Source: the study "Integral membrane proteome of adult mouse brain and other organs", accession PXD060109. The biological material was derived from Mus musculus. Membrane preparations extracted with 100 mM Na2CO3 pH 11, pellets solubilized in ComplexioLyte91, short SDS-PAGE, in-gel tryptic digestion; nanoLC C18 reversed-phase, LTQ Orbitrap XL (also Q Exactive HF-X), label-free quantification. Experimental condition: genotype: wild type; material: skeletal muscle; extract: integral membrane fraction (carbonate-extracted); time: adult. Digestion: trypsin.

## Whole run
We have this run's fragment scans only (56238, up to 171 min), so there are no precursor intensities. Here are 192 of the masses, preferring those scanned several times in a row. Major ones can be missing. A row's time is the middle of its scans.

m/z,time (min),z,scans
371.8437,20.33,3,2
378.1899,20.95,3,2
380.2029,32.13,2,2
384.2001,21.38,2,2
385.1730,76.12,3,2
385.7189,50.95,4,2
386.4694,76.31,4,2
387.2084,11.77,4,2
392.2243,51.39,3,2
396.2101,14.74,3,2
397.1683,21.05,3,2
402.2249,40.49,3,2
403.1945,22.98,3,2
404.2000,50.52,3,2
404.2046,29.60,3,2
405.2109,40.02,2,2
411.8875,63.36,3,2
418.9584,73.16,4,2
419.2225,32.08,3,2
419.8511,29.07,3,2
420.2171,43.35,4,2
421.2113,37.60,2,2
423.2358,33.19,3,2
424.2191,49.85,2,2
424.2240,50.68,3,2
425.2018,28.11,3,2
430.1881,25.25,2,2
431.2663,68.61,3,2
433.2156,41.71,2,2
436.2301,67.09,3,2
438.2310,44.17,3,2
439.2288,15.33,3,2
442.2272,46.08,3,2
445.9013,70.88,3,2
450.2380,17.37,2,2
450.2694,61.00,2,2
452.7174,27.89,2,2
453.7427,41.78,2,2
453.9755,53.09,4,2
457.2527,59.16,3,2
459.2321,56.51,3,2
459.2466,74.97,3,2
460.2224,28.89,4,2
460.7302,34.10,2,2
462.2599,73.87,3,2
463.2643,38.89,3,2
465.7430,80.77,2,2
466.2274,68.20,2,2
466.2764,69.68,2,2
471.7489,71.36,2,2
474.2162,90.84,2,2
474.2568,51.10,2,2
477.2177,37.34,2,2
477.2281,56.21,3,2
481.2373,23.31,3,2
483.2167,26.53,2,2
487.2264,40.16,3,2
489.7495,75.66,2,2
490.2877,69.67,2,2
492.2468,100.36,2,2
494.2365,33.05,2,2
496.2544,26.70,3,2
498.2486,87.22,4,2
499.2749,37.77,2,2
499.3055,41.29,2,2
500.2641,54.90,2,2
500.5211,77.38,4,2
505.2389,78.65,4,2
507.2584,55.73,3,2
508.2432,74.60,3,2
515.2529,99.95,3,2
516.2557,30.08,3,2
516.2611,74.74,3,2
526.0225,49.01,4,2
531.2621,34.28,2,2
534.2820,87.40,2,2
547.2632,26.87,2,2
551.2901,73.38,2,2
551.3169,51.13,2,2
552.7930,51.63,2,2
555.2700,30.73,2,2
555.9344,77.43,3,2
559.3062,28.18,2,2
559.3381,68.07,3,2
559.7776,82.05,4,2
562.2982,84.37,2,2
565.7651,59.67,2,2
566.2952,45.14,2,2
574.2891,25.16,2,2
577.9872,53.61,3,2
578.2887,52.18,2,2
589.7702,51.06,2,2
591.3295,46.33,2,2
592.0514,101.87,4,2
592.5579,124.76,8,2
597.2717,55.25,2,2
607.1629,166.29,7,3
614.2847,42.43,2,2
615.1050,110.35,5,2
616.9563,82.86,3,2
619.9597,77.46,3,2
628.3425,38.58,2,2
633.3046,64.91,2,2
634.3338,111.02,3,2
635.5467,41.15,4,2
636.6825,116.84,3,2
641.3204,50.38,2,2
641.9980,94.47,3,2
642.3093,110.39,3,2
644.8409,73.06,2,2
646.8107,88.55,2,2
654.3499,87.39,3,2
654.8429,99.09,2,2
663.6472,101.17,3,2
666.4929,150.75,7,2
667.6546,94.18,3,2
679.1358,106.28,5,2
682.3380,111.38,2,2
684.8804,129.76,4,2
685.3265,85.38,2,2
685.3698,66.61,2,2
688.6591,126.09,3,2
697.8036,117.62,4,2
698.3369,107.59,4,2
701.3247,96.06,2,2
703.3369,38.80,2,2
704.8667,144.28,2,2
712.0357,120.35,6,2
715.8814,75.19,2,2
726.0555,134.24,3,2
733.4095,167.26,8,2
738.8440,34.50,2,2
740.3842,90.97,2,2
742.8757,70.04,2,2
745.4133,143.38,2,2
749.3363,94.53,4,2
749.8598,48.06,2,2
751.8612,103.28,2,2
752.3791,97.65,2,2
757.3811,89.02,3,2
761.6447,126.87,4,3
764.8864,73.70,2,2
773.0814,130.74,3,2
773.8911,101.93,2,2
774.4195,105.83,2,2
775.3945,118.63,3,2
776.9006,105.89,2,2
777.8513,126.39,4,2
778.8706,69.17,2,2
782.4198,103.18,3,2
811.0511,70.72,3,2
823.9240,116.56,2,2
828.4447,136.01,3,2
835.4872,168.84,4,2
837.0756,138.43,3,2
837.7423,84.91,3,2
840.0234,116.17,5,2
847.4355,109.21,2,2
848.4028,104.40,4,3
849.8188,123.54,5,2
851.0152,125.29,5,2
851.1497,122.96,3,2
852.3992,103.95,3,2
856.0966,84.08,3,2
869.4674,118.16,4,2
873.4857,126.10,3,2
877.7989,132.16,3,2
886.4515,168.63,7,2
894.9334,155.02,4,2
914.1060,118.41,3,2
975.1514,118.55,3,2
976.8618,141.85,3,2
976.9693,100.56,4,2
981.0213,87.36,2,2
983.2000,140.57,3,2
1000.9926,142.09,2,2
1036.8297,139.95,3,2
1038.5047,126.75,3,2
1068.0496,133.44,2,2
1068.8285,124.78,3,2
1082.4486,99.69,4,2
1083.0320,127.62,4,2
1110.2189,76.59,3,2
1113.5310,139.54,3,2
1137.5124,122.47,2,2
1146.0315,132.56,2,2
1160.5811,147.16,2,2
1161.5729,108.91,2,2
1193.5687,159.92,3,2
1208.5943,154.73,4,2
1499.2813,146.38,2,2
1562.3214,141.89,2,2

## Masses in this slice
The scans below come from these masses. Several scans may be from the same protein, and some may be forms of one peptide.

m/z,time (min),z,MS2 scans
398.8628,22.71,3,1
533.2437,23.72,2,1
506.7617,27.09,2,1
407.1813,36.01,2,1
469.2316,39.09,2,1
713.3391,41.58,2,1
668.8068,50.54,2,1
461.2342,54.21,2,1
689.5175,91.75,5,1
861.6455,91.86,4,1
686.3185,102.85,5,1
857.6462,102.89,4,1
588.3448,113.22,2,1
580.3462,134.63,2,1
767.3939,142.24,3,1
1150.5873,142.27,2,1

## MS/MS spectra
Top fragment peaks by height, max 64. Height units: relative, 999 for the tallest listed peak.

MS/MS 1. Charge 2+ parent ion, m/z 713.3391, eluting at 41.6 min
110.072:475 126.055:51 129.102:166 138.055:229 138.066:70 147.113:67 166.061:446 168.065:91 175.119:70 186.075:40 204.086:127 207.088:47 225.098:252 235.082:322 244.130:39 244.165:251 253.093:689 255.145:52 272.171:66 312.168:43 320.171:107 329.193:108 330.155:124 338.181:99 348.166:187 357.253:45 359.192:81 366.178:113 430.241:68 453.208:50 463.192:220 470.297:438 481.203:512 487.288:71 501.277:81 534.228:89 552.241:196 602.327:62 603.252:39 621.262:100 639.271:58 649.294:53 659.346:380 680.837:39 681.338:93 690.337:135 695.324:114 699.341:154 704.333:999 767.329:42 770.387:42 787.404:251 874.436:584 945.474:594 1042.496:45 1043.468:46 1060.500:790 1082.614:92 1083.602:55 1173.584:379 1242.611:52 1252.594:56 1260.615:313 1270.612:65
Peptide: [+27.9949]-HSLDASQGTATGPR
ID confidence: 90%
From: Pyruvate dehydrogenase protein X component, mitochondrial (Pdhx, Q8BKZ9)
Assignments: {"precursor-H2O 2+": 704.33, "y11": 1060.50, "b2": 253.09, "y10": 945.47, "y9": 874.44, "b4": 481.20, "H immonium": 110.07, "b1": 166.06, "y7": 659.35, "y12": 1173.58, "b2-H2O": 235.08, "y13": 1260.62, "a2": 225.10, "y8": 787.40, "b4-H2O": 463.19, "b5": 552.24, "b3-H2O": 348.17, "b3": 366.18, "y3": 329.19, "b6-H2O": 621.26, "a3": 338.18, "b5-H2O": 534.23, "y5": 501.28, "a1": 138.07, "y1": 175.12, "y4": 430.24, "y2": 272.17, "y6": 602.33, "b6": 639.27, "y2-NH3": 255.15, "y13-H2O": 1242.61, "a4": 453.21, "y11-NH3": 1043.47, "y11-H2O": 1042.50, "y3-NH3": 312.17, "b7": 767.33}

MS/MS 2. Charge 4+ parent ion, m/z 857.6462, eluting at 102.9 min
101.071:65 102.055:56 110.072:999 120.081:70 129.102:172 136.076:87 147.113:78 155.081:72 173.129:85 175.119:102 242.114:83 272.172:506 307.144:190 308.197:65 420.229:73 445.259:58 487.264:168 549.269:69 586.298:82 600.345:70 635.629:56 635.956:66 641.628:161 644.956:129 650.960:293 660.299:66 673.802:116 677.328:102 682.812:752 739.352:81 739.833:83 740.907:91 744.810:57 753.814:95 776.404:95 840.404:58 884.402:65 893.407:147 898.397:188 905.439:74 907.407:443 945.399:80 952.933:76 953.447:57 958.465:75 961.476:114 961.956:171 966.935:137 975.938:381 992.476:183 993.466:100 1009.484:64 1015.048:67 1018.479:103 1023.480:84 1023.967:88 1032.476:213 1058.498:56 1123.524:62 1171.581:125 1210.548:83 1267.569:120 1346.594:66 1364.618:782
Peptide: ESEKENYLSEHC[+57.0215]PPLHIPGSMSEVQELC[+57.0215]K
ID confidence: 99%
From: Troponin I, fast skeletal muscle (Tnni2, P13412)
Assignments: {"H immonium": 110.07, "y12": 1364.62, "y12 2+": 682.81, "b15 2+": 907.41, "b16 2+": 975.94, "b16 3+": 650.96, "b17 2+": 1032.48, "y2": 307.14, "b15-H2O 2+": 898.40, "y8": 992.48, "y1-H2O": 129.10, "b16-H2O 2+": 966.94, "y11": 1267.57, "b11 2+": 673.80, "y17 2+": 961.48, "y5": 677.33, "b8": 993.47, "y6": 776.40, "b12 2+": 753.81, "b17-NH3 2+": 1023.97, "Y immonium": 136.08, "b17-H2O 2+": 1023.48, "internal-PGS": 242.11, "y10": 1210.55, "y13 2+": 739.35, "y1": 147.11, "y7": 905.44, "y3": 420.23, "internal-PG": 155.08, "y4": 549.27, "y5-NH3": 660.30, "b11": 1346.59, "internal-PPL": 308.20, "Q immonium": 101.07, "y9": 1123.52, "internal-PPLH": 445.26, "b12-H2O 2+": 744.81, "a1": 102.06}

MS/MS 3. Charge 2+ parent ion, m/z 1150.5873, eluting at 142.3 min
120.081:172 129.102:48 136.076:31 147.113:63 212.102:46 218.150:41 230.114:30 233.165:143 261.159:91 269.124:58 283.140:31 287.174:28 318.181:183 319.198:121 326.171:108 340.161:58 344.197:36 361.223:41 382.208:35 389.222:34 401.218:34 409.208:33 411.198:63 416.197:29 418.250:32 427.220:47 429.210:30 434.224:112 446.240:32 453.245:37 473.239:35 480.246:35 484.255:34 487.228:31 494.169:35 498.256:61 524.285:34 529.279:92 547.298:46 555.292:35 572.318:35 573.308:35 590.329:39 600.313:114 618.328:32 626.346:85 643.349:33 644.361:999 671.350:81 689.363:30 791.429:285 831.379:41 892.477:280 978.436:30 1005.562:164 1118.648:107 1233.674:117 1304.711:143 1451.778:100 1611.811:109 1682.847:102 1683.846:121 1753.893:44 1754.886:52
Peptide: FLGAGTAAC[+57.0215]FADLLTFPLDTAK
ID confidence: 99%
From: Putative mitochondrial transporter UCP3 (Ucp3, P56501)
Assignments: {"y6": 644.36, "y7": 791.43, "y8": 892.48, "b3": 318.18, "F immonium": 120.08, "y9": 1005.56, "y12": 1304.71, "a2": 233.17, "y3": 319.20, "y15 iso1": 1683.85, "y11": 1233.67, "b7-H2O": 600.31, "y4": 434.22, "y14": 1611.81, "internal-PLD": 326.17, "y10": 1118.65, "y15": 1682.85, "y13": 1451.78, "b6-H2O": 529.28, "b2": 261.16, "y6-H2O": 626.35, "b8-H2O": 671.35, "y1": 147.11, "internal-PLDTA": 498.26, "y1-H2O": 129.10, "internal-PLDT": 427.22, "internal-AGT-H2O": 212.10, "a4": 361.22, "b9-H2O": 831.38, "y2": 218.15, "a7": 590.33, "internal-C[+57.0215]FAD": 494.17, "internal-FPLD": 473.24, "b4": 389.22, "b7": 618.33, "b5": 446.24, "b8": 689.36, "internal-AGT": 230.11}

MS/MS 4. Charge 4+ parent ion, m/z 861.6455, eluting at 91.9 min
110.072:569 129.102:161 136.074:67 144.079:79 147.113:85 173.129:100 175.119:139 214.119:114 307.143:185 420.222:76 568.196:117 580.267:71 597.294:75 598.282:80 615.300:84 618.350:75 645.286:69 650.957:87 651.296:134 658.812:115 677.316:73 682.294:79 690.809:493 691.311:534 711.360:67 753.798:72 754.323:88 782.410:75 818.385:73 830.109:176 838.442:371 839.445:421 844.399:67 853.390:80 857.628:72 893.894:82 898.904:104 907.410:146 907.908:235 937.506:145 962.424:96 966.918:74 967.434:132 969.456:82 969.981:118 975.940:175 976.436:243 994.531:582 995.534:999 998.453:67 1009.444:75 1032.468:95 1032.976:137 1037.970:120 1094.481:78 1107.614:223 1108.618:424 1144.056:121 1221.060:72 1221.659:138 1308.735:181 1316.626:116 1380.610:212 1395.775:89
Compared with scan 2, this peptide measures about 16.00 Da heavier. Recurring here: scan 2's b15 2+, b16 2+, b16 3+, b17 2+, y1, y2, y3 and y5. Shifted by that mass, divided by the ion's charge: scan 2's y12 to 1380.61, y12 2+ to 690.81.
Peptide: ESEKENYLSEHC[+57.0215]PPLHIPGSM[+15.9949]SEVQELC[+57.0215]K
ID confidence: 90%
From: Troponin I, fast skeletal muscle (Tnni2, P13412)
Assignments: {"H immonium": 110.07, "y12 2+ iso1": 691.31, "y12 2+": 690.81, "b8-NH3": 976.44, "b15 2+ iso1": 907.91, "y12": 1380.61, "y2": 307.14, "b16 2+": 975.94, "y1-H2O": 129.10, "b15 2+": 907.41, "b17 2+ iso1": 1032.98, "b16 3+ iso1": 651.30, "b16-NH3 2+": 967.43, "y12-CH4SO 2+": 658.81, "b15-NH3 2+": 898.90, "b17 2+": 1032.47, "b16 3+": 650.96, "y1": 147.11, "y12-NH3 2+": 682.29, "y3": 420.22, "b16-H2O 2+": 966.92, "y5": 677.32, "b12 2+": 753.80, "Y immonium": 136.07}

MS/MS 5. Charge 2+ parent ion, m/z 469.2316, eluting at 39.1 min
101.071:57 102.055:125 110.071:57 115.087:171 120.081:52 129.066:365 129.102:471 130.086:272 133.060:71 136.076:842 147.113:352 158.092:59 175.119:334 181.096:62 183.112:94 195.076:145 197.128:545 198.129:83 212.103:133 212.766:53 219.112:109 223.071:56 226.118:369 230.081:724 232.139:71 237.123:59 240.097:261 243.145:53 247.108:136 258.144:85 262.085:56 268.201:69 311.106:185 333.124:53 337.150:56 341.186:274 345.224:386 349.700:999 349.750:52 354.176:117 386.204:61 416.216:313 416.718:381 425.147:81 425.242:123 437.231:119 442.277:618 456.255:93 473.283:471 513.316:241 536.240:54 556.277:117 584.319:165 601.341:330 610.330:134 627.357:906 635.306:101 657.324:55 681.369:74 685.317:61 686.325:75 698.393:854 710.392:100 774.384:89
Peptide: YM[+15.9949]NAPLGR
ID confidence: 99%
From: Putative mitochondrial transporter UCP3 (Ucp3, P56501)
Assignments: {"y6": 627.36, "Y immonium": 136.08, "y4": 442.28, "y3": 345.22, "y1": 175.12, "y5": 513.32, "b2": 311.11, "b2-CH4SO": 247.11, "y6-NH3": 610.33, "precursor-CH4SO 2+": 437.23, "y7-CH4SO": 710.39, "y7": 774.38, "b3": 425.15, "y2": 232.14, "y1-NH3": 158.09, "internal-M[+15.9949]NA": 333.12}

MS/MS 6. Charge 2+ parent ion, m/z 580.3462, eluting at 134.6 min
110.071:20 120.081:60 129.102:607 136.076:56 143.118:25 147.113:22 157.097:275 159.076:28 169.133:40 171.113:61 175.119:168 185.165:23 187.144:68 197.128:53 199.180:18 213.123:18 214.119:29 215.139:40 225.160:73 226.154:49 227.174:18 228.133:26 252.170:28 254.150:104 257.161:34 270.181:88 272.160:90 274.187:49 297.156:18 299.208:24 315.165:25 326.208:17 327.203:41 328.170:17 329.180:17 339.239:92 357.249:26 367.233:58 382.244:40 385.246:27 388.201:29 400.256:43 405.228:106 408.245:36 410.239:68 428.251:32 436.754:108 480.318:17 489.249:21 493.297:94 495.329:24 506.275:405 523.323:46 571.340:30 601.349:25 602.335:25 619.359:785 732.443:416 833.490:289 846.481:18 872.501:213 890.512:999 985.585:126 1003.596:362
Peptide: GVLGTILTMVR
ID confidence: 99%
From: Putative mitochondrial transporter UCP3 (Ucp3, P56501) (or a close relative)
Assignments: {"y8": 890.51, "y5": 619.36, "a2": 129.10, "y6": 732.44, "y4": 506.28, "y9": 1003.60, "y7": 833.49, "b2": 157.10, "y8-H2O": 872.50, "y1": 175.12, "y8-H2O 2+": 436.75, "y3": 405.23, "internal-LGT-H2O": 254.15, "y9-H2O 2+": 493.30, "internal-LGT": 272.16, "b3": 270.18, "b5-H2O": 410.24, "internal-TI-CO": 187.14, "internal-LG": 171.11, "internal-TI-H2O": 197.13, "y2": 274.19, "b6-H2O": 523.32, "a5": 400.26, "b4": 327.20, "internal-TI": 215.14, "y7-H2O 2+": 408.25, "y2-NH3": 257.16, "b5": 428.25, "precursor-H2O 2+": 571.34, "y3-NH3": 388.20, "b3-H2O": 252.17, "internal-GT": 159.08, "internal-LGTI": 385.25, "y5-NH3": 602.34, "y5-H2O": 601.35, "internal-LG-CO": 143.12, "a4": 299.21, "y4-NH3": 489.25, "internal-IL-CO": 199.18, "internal-IL": 227.17}

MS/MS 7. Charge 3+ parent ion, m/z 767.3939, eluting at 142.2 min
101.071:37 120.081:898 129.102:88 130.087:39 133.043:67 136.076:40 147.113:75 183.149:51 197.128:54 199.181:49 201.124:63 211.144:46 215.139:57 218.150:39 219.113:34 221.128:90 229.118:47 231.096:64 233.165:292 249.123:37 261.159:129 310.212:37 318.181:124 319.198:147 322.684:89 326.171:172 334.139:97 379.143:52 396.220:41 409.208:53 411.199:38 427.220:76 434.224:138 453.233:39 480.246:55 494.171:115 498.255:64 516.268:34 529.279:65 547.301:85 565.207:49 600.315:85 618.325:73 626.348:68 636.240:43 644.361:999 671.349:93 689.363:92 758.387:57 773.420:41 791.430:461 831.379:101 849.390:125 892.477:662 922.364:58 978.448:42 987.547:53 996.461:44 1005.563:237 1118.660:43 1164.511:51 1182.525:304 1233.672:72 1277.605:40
The same neutral mass as scan 3, at another charge and at about the same time. The peaks in common include that scan's y2, y3, y4, y6, y7, y8, y9 and y11.
Peptide: FLGAGTAAC[+57.0215]FADLLTFPLDTAK
ID confidence: 99%
From: Putative mitochondrial transporter UCP3 (Ucp3, P56501)
Assignments: {"y6": 644.36, "F immonium": 120.08, "y8": 892.48, "y7": 791.43, "b12": 1182.53, "a2": 233.17, "y9": 1005.56, "internal-PLD": 326.17, "y3": 319.20, "y4": 434.22, "b2": 261.16, "b9": 849.39, "b3": 318.18, "internal-C[+57.0215]FAD": 494.17, "b9-H2O": 831.38, "internal-FAD": 334.14, "b8-H2O": 671.35, "b8": 689.36, "internal-TF-CO": 221.13, "y6 2+": 322.68, "y1-H2O": 129.10, "b7-H2O": 600.32, "internal-PLDT": 427.22, "y1": 147.11, "b7": 618.33, "y11": 1233.67, "y6-H2O": 626.35, "C(cam) immonium": 133.04, "b6-H2O": 529.28, "internal-PLDTA": 498.26, "y2-NH3": 201.12, "internal-LT": 215.14, "internal-LT-H2O": 197.13, "y9-H2O": 987.55, "internal-AC[+57.0215]F": 379.14, "internal-PL-CO": 183.15, "b12-H2O": 1164.51, "internal-DL": 229.12, "internal-PL": 211.14, "b10": 996.46, "b10-H2O": 978.45, "y7-H2O": 773.42, "y7 2+": 396.22, "b13-H2O": 1277.61, "y1-NH3": 130.09, "y2": 218.15, "internal-TF": 249.12, "internal-FA": 219.11}

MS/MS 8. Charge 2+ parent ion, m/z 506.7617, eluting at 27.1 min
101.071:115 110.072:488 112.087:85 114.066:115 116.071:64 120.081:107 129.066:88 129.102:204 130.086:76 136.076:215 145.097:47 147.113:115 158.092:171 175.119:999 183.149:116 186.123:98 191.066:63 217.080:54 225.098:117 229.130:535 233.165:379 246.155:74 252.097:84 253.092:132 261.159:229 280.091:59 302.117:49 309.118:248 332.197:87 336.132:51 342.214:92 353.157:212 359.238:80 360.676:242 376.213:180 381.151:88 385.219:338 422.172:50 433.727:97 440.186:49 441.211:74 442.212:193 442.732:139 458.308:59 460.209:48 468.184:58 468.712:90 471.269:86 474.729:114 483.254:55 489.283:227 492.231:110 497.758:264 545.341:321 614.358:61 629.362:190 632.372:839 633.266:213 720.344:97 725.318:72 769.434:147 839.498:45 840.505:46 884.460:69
Peptide: GADHSSVAIR
ID confidence: 99%
From: Putative mitochondrial transporter UCP3 (Ucp3, P56501)
Assignments: {"y1": 175.12, "y6": 632.37, "H immonium": 110.07, "y7 2+": 385.22, "y5": 545.34, "precursor-H2O 2+": 497.76, "a4": 353.16, "y7-H2O 2+": 376.21, "y1-NH3": 158.09, "y7": 769.43, "y8 2+": 442.73, "internal-DH": 253.09, "internal-HS": 225.10, "a2": 101.07, "y8-H2O 2+": 433.73, "y3-NH3": 342.21, "b4": 381.15, "b2": 129.07, "R-NH3 immonium": 112.09, "y3": 359.24, "b8": 725.32, "y8": 884.46, "y6-H2O": 614.36, "y4": 458.31, "b5": 468.18, "a5": 440.19}

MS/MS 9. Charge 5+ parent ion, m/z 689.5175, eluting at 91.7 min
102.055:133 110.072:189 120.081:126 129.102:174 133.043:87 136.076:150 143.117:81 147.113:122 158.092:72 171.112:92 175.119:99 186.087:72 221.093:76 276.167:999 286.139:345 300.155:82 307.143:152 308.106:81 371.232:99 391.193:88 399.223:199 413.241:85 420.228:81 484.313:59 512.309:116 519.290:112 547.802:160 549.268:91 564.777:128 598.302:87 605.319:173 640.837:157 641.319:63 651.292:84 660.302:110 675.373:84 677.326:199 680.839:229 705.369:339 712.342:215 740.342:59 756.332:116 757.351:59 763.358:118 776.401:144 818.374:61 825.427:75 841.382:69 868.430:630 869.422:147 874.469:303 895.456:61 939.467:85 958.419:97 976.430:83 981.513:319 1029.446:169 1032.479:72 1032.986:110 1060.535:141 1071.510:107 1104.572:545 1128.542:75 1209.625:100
The same neutral mass as scan 4, in a different charge state and at about the same time. Recurring here: that scan's b17 2+, y1, y2, y3 and y5.
Peptide: ESEKENYLSEHC[+57.0215]PPLHIPGSM[+15.9949]SEVQELC[+57.0215]K
ID confidence: 90%
From: Troponin I, fast skeletal muscle (Tnni2, P13412)
Assignments: {"y5": 677.33, "H immonium": 110.07, "y1-H2O": 129.10, "y2": 307.14, "Y immonium": 136.08, "y6": 776.40, "a1": 102.06, "y1": 147.11, "y5-NH3": 660.30, "b17 2+ iso1": 1032.99, "y4": 549.27, "C(cam) immonium": 133.04, "b8-NH3": 976.43, "y3": 420.23, "b17 2+": 1032.48}
Further peaks fit a co-eluting peptide: VADLLYWKDTR (2+, m/z 690.37): b2 171.11, y1 175.12, y2 276.17, b3 286.14, y3 391.19, b4 399.22, b5 512.31, y4 519.29, b6 675.37, y5 705.37, y6 868.43, y7 981.51, b9 1104.57, y9 1209.63

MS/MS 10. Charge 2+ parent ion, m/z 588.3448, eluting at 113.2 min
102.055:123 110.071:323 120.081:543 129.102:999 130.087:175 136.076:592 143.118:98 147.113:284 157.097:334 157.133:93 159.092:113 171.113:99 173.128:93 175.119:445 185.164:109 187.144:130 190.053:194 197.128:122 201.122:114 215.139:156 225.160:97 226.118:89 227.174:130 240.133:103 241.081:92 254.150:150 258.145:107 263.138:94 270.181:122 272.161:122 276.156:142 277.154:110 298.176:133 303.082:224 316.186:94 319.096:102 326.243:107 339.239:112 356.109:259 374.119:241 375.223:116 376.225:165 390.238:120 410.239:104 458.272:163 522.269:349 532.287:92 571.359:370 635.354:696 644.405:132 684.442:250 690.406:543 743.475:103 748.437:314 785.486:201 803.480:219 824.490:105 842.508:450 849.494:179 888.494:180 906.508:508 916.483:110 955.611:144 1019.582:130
Relative to scan 6, this peptide measures about 16.00 Da heavier. Recurring here: that scan's b2, b3 and y1. Shifted by that mass: that scan's y4 to 522.27, y5 to 635.35, y6 to 748.44, y7 to 849.49, y8 to 906.51.
Peptide: GVLGTILTM[+15.9949]VR
ID confidence: 99%
From: Putative mitochondrial transporter UCP3 (Ucp3, P56501) (or a close relative)
Assignments: {"a2": 129.10, "y5": 635.35, "y8": 906.51, "y8-CH4SO": 842.51, "y1": 175.12, "y5-CH4SO": 571.36, "y4": 522.27, "b2": 157.10, "y6": 748.44, "y6-CH4SO": 684.44, "y7-CH4SO": 785.49, "y8-H2O": 888.49, "y7": 849.49, "y4-CH4SO": 458.27, "internal-LGT-H2O": 254.15, "y9": 1019.58, "b3": 270.18, "internal-LGT": 272.16, "b5-H2O": 410.24}

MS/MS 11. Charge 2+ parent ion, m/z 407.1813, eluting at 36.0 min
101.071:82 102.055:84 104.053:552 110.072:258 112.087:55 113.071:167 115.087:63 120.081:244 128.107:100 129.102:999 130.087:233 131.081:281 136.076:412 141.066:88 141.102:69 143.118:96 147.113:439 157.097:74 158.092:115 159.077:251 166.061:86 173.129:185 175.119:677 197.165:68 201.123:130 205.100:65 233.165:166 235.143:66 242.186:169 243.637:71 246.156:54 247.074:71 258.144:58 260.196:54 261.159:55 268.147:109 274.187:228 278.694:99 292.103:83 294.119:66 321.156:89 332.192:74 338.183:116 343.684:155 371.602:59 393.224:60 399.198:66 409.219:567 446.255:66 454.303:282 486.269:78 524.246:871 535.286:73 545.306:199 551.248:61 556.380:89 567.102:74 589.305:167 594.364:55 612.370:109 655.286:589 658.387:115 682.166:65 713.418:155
Peptide: GTMDAYR
ID confidence: 99%
From: Putative mitochondrial transporter UCP3 (Ucp3, P56501)
Assignments: {"y4": 524.25, "y1": 175.12, "y5": 655.29, "y3": 409.22, "M immonium": 104.05, "Y immonium": 136.08, "a2": 131.08, "b2": 159.08, "y2": 338.18, "y1-NH3": 158.09, "y2-NH3": 321.16, "b2-H2O": 141.07, "internal-MD": 247.07, "R-NH3 immonium": 112.09}

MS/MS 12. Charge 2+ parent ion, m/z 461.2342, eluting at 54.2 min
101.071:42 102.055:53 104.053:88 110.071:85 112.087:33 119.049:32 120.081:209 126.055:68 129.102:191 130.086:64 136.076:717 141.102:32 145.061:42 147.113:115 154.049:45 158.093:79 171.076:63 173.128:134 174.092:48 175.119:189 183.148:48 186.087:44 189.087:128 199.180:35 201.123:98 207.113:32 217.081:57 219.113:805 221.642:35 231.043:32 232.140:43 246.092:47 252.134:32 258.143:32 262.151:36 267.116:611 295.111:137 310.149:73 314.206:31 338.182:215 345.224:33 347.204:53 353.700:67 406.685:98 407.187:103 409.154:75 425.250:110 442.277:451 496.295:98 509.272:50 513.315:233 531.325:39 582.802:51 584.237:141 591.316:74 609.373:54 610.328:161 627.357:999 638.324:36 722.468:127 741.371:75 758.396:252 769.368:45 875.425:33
Compared with scan 5, the neutral mass is about 15.99 Da lighter. Recurring here: that scan's y1, y2, y3, y4, y5 and y6. Moved by the same mass: that scan's b2 to 295.11, b3 to 409.15, y7 to 758.40.
Peptide: YMNAPLGR
ID confidence: 99%
From: Putative mitochondrial transporter UCP3 (Ucp3, P56501)
Assignments: {"y6": 627.36, "Y immonium": 136.08, "a2": 267.12, "y4": 442.28, "y7": 758.40, "y5": 513.32, "y1": 175.12, "y6-NH3": 610.33, "b2": 295.11, "y4-NH3": 425.25, "M immonium": 104.05, "y1-NH3": 158.09, "b3": 409.15, "y7-NH3": 741.37, "internal-MN": 246.09, "internal-NA": 186.09, "y2": 232.14, "y4 2+": 221.64, "y3": 345.22, "R-NH3 immonium": 112.09}

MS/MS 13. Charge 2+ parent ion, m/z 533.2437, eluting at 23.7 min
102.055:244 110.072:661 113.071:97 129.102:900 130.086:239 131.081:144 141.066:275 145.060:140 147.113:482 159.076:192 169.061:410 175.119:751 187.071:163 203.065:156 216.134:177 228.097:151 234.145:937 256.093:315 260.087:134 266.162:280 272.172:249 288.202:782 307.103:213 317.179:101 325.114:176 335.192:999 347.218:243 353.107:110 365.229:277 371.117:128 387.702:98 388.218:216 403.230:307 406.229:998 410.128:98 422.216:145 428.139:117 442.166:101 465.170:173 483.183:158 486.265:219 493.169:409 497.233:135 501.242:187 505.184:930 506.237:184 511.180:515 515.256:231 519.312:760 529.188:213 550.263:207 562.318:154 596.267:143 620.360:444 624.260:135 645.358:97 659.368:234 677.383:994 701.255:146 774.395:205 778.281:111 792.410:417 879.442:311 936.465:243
Peptide: HKVC[+47.9847]M[+15.9949]DLR
ID confidence: 90%
From: Troponin I, fast skeletal muscle (Tnni2, P13412)
Assignments: {"y2": 288.20, "y1": 175.12, "H immonium": 110.07, "y3": 403.23, "b2": 266.16, "b3": 365.23, "b3-H2O": 347.22, "y4-CH4SO": 486.27, "y4": 550.26, "precursor-CH4SO 2+": 501.24, "y5": 701.26, "b6": 778.28}

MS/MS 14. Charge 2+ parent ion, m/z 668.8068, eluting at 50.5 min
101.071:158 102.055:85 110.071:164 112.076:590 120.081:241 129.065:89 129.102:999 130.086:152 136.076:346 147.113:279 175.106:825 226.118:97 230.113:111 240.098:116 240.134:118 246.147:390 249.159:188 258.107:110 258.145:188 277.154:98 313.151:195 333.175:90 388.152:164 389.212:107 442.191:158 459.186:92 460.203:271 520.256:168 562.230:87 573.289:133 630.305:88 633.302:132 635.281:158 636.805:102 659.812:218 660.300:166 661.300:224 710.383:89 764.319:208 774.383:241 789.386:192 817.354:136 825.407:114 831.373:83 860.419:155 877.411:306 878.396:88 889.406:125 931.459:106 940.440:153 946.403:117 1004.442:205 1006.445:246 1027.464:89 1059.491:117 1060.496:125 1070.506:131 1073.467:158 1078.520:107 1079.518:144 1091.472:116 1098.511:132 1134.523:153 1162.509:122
Peptide: [+27.9949]-SSKELEDMNQK
ID confidence: 75%
Other contenders: S[+27.9949]SKELEDMNQK - 5%; SS[+27.9949]KELEDMNQK - 5%
The site of the modification is ambiguous.
From: Troponin I, fast skeletal muscle (Tnni2, P13412)
Assignments, assuming the first: {"y1-H2O": 129.10, "y7": 877.41, "y1": 147.11, "b4": 460.20, "y8": 1006.45, "precursor-H2O 2+": 659.81, "y6": 764.32, "b3-H2O": 313.15, "y2-NH3": 258.15, "y4": 520.26, "precursor-NH3 2+": 660.30, "Q immonium": 101.07, "b4-H2O": 442.19, "y5": 635.28, "y1-NH3": 130.09, "b7": 817.35, "b5": 573.29, "y3": 389.21, "E immonium": 102.06}

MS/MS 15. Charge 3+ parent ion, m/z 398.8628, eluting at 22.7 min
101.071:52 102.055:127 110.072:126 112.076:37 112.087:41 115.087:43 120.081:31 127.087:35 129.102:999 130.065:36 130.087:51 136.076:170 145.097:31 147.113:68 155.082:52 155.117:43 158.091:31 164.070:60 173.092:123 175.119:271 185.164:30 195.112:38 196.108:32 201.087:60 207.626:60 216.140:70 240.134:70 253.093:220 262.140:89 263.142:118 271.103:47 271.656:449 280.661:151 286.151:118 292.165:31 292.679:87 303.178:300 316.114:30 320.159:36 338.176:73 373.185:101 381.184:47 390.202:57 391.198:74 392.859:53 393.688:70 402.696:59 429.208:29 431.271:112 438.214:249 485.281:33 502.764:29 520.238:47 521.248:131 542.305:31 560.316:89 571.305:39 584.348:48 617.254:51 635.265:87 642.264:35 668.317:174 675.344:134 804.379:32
Peptide: RSAQVDEDFK
ID confidence: 45%
From: Shieldin complex subunit 2 (Shld2, Q3UEN2), if the peptide is right
Assignments: {"y1-H2O": 129.10, "b5 2+": 271.66, "E immonium": 102.06, "b5-NH3 2+": 263.14, "y5-H2O": 635.27, "y3-H2O": 391.20, "b7 2+": 393.69, "y1": 147.11, "precursor-H2O 3+": 392.86, "Q immonium": 101.07, "y1-NH3": 130.09, "y4-H2O": 520.24, "R-NH3 immonium": 112.09, "b5": 542.31, "F immonium": 120.08, "b3 2+": 158.09}

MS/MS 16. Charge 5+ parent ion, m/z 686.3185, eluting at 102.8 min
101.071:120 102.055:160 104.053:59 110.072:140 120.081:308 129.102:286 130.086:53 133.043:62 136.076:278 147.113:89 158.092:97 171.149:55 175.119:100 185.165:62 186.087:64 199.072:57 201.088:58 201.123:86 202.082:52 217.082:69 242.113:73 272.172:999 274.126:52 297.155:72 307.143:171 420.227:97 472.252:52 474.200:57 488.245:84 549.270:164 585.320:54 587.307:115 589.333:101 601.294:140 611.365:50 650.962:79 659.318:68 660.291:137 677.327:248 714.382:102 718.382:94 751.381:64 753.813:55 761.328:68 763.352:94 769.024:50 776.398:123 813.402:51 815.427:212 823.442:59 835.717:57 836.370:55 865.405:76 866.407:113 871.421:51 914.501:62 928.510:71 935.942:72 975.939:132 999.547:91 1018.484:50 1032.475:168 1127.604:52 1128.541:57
Same neutral mass as scan 2, at another charge and at about the same time. The peaks in common include that scan's b16 3+, b17 2+, y1, y2, y3, y4, y5 and y6.
Peptide: ESEKENYLSEHC[+57.0215]PPLHIPGSMSEVQELC[+57.0215]K
ID confidence: 90%
From: Troponin I, fast skeletal muscle (Tnni2, P13412)
Assignments: {"y1-H2O": 129.10, "Y immonium": 136.08, "y5": 677.33, "y2": 307.14, "b17 2+": 1032.48, "y4": 549.27, "a1": 102.06, "H immonium": 110.07, "b16 2+": 975.94, "y6": 776.40, "Q immonium": 101.07, "y3": 420.23, "y1": 147.11, "b16 3+": 650.96, "internal-PGS": 242.11, "b2": 217.08, "y5-H2O": 659.32, "C(cam) immonium": 133.04, "M immonium": 104.05, "b2-H2O": 199.07, "b12 2+": 753.81, "y1-NH3": 130.09, "b20 3+": 769.02}

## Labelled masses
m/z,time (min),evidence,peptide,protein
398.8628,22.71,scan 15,RSAQVDEDFK (only a guess),"Shld2, if the peptide is right"
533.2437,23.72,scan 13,HKVC[+47.9847]M[+15.9949]DLR,Tnni2
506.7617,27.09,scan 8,GADHSSVAIR,Ucp3
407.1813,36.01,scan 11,GTMDAYR,Ucp3
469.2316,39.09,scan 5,YM[+15.9949]NAPLGR,Ucp3
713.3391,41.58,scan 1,[+27.9949]-HSLDASQGTATGPR,Pdhx
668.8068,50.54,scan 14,[+27.9949]-SSKELEDMNQK (site uncertain),Tnni2
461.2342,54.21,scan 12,YMNAPLGR,Ucp3
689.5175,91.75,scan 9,ESEKENYLSEHC[+57.0215]PPLHIPGSM[+15.9949]SEVQELC[+57.0215]K,Tnni2
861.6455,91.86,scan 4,ESEKENYLSEHC[+57.0215]PPLHIPGSM[+15.9949]SEVQELC[+57.0215]K,Tnni2
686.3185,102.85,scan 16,ESEKENYLSEHC[+57.0215]PPLHIPGSMSEVQELC[+57.0215]K,Tnni2
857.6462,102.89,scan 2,ESEKENYLSEHC[+57.0215]PPLHIPGSMSEVQELC[+57.0215]K,Tnni2
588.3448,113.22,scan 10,GVLGTILTM[+15.9949]VR,Ucp3 (or a close relative)
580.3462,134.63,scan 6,GVLGTILTMVR,Ucp3 (or a close relative)
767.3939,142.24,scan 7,FLGAGTAAC[+57.0215]FADLLTFPLDTAK,Ucp3
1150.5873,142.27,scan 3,FLGAGTAAC[+57.0215]FADLLTFPLDTAK,Ucp3

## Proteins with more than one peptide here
- Scans 2, 4, 9, 13, 14 and 16: 3 peptides of Troponin I, fast skeletal muscle (Tnni2, P13412). These scans cover residues 38-66, 89-99 and 131-138 of its 182 residues.
- Scans 3, 5, 6, 7, 8, 10, 11 and 12: 5 peptides of Putative mitochondrial transporter UCP3 (Ucp3, P56501). These scans cover residues 17-38, 57-67, 107-116, 157-163 and 241-248 of its 308 residues. 1 of the peptides could also come from a close relative.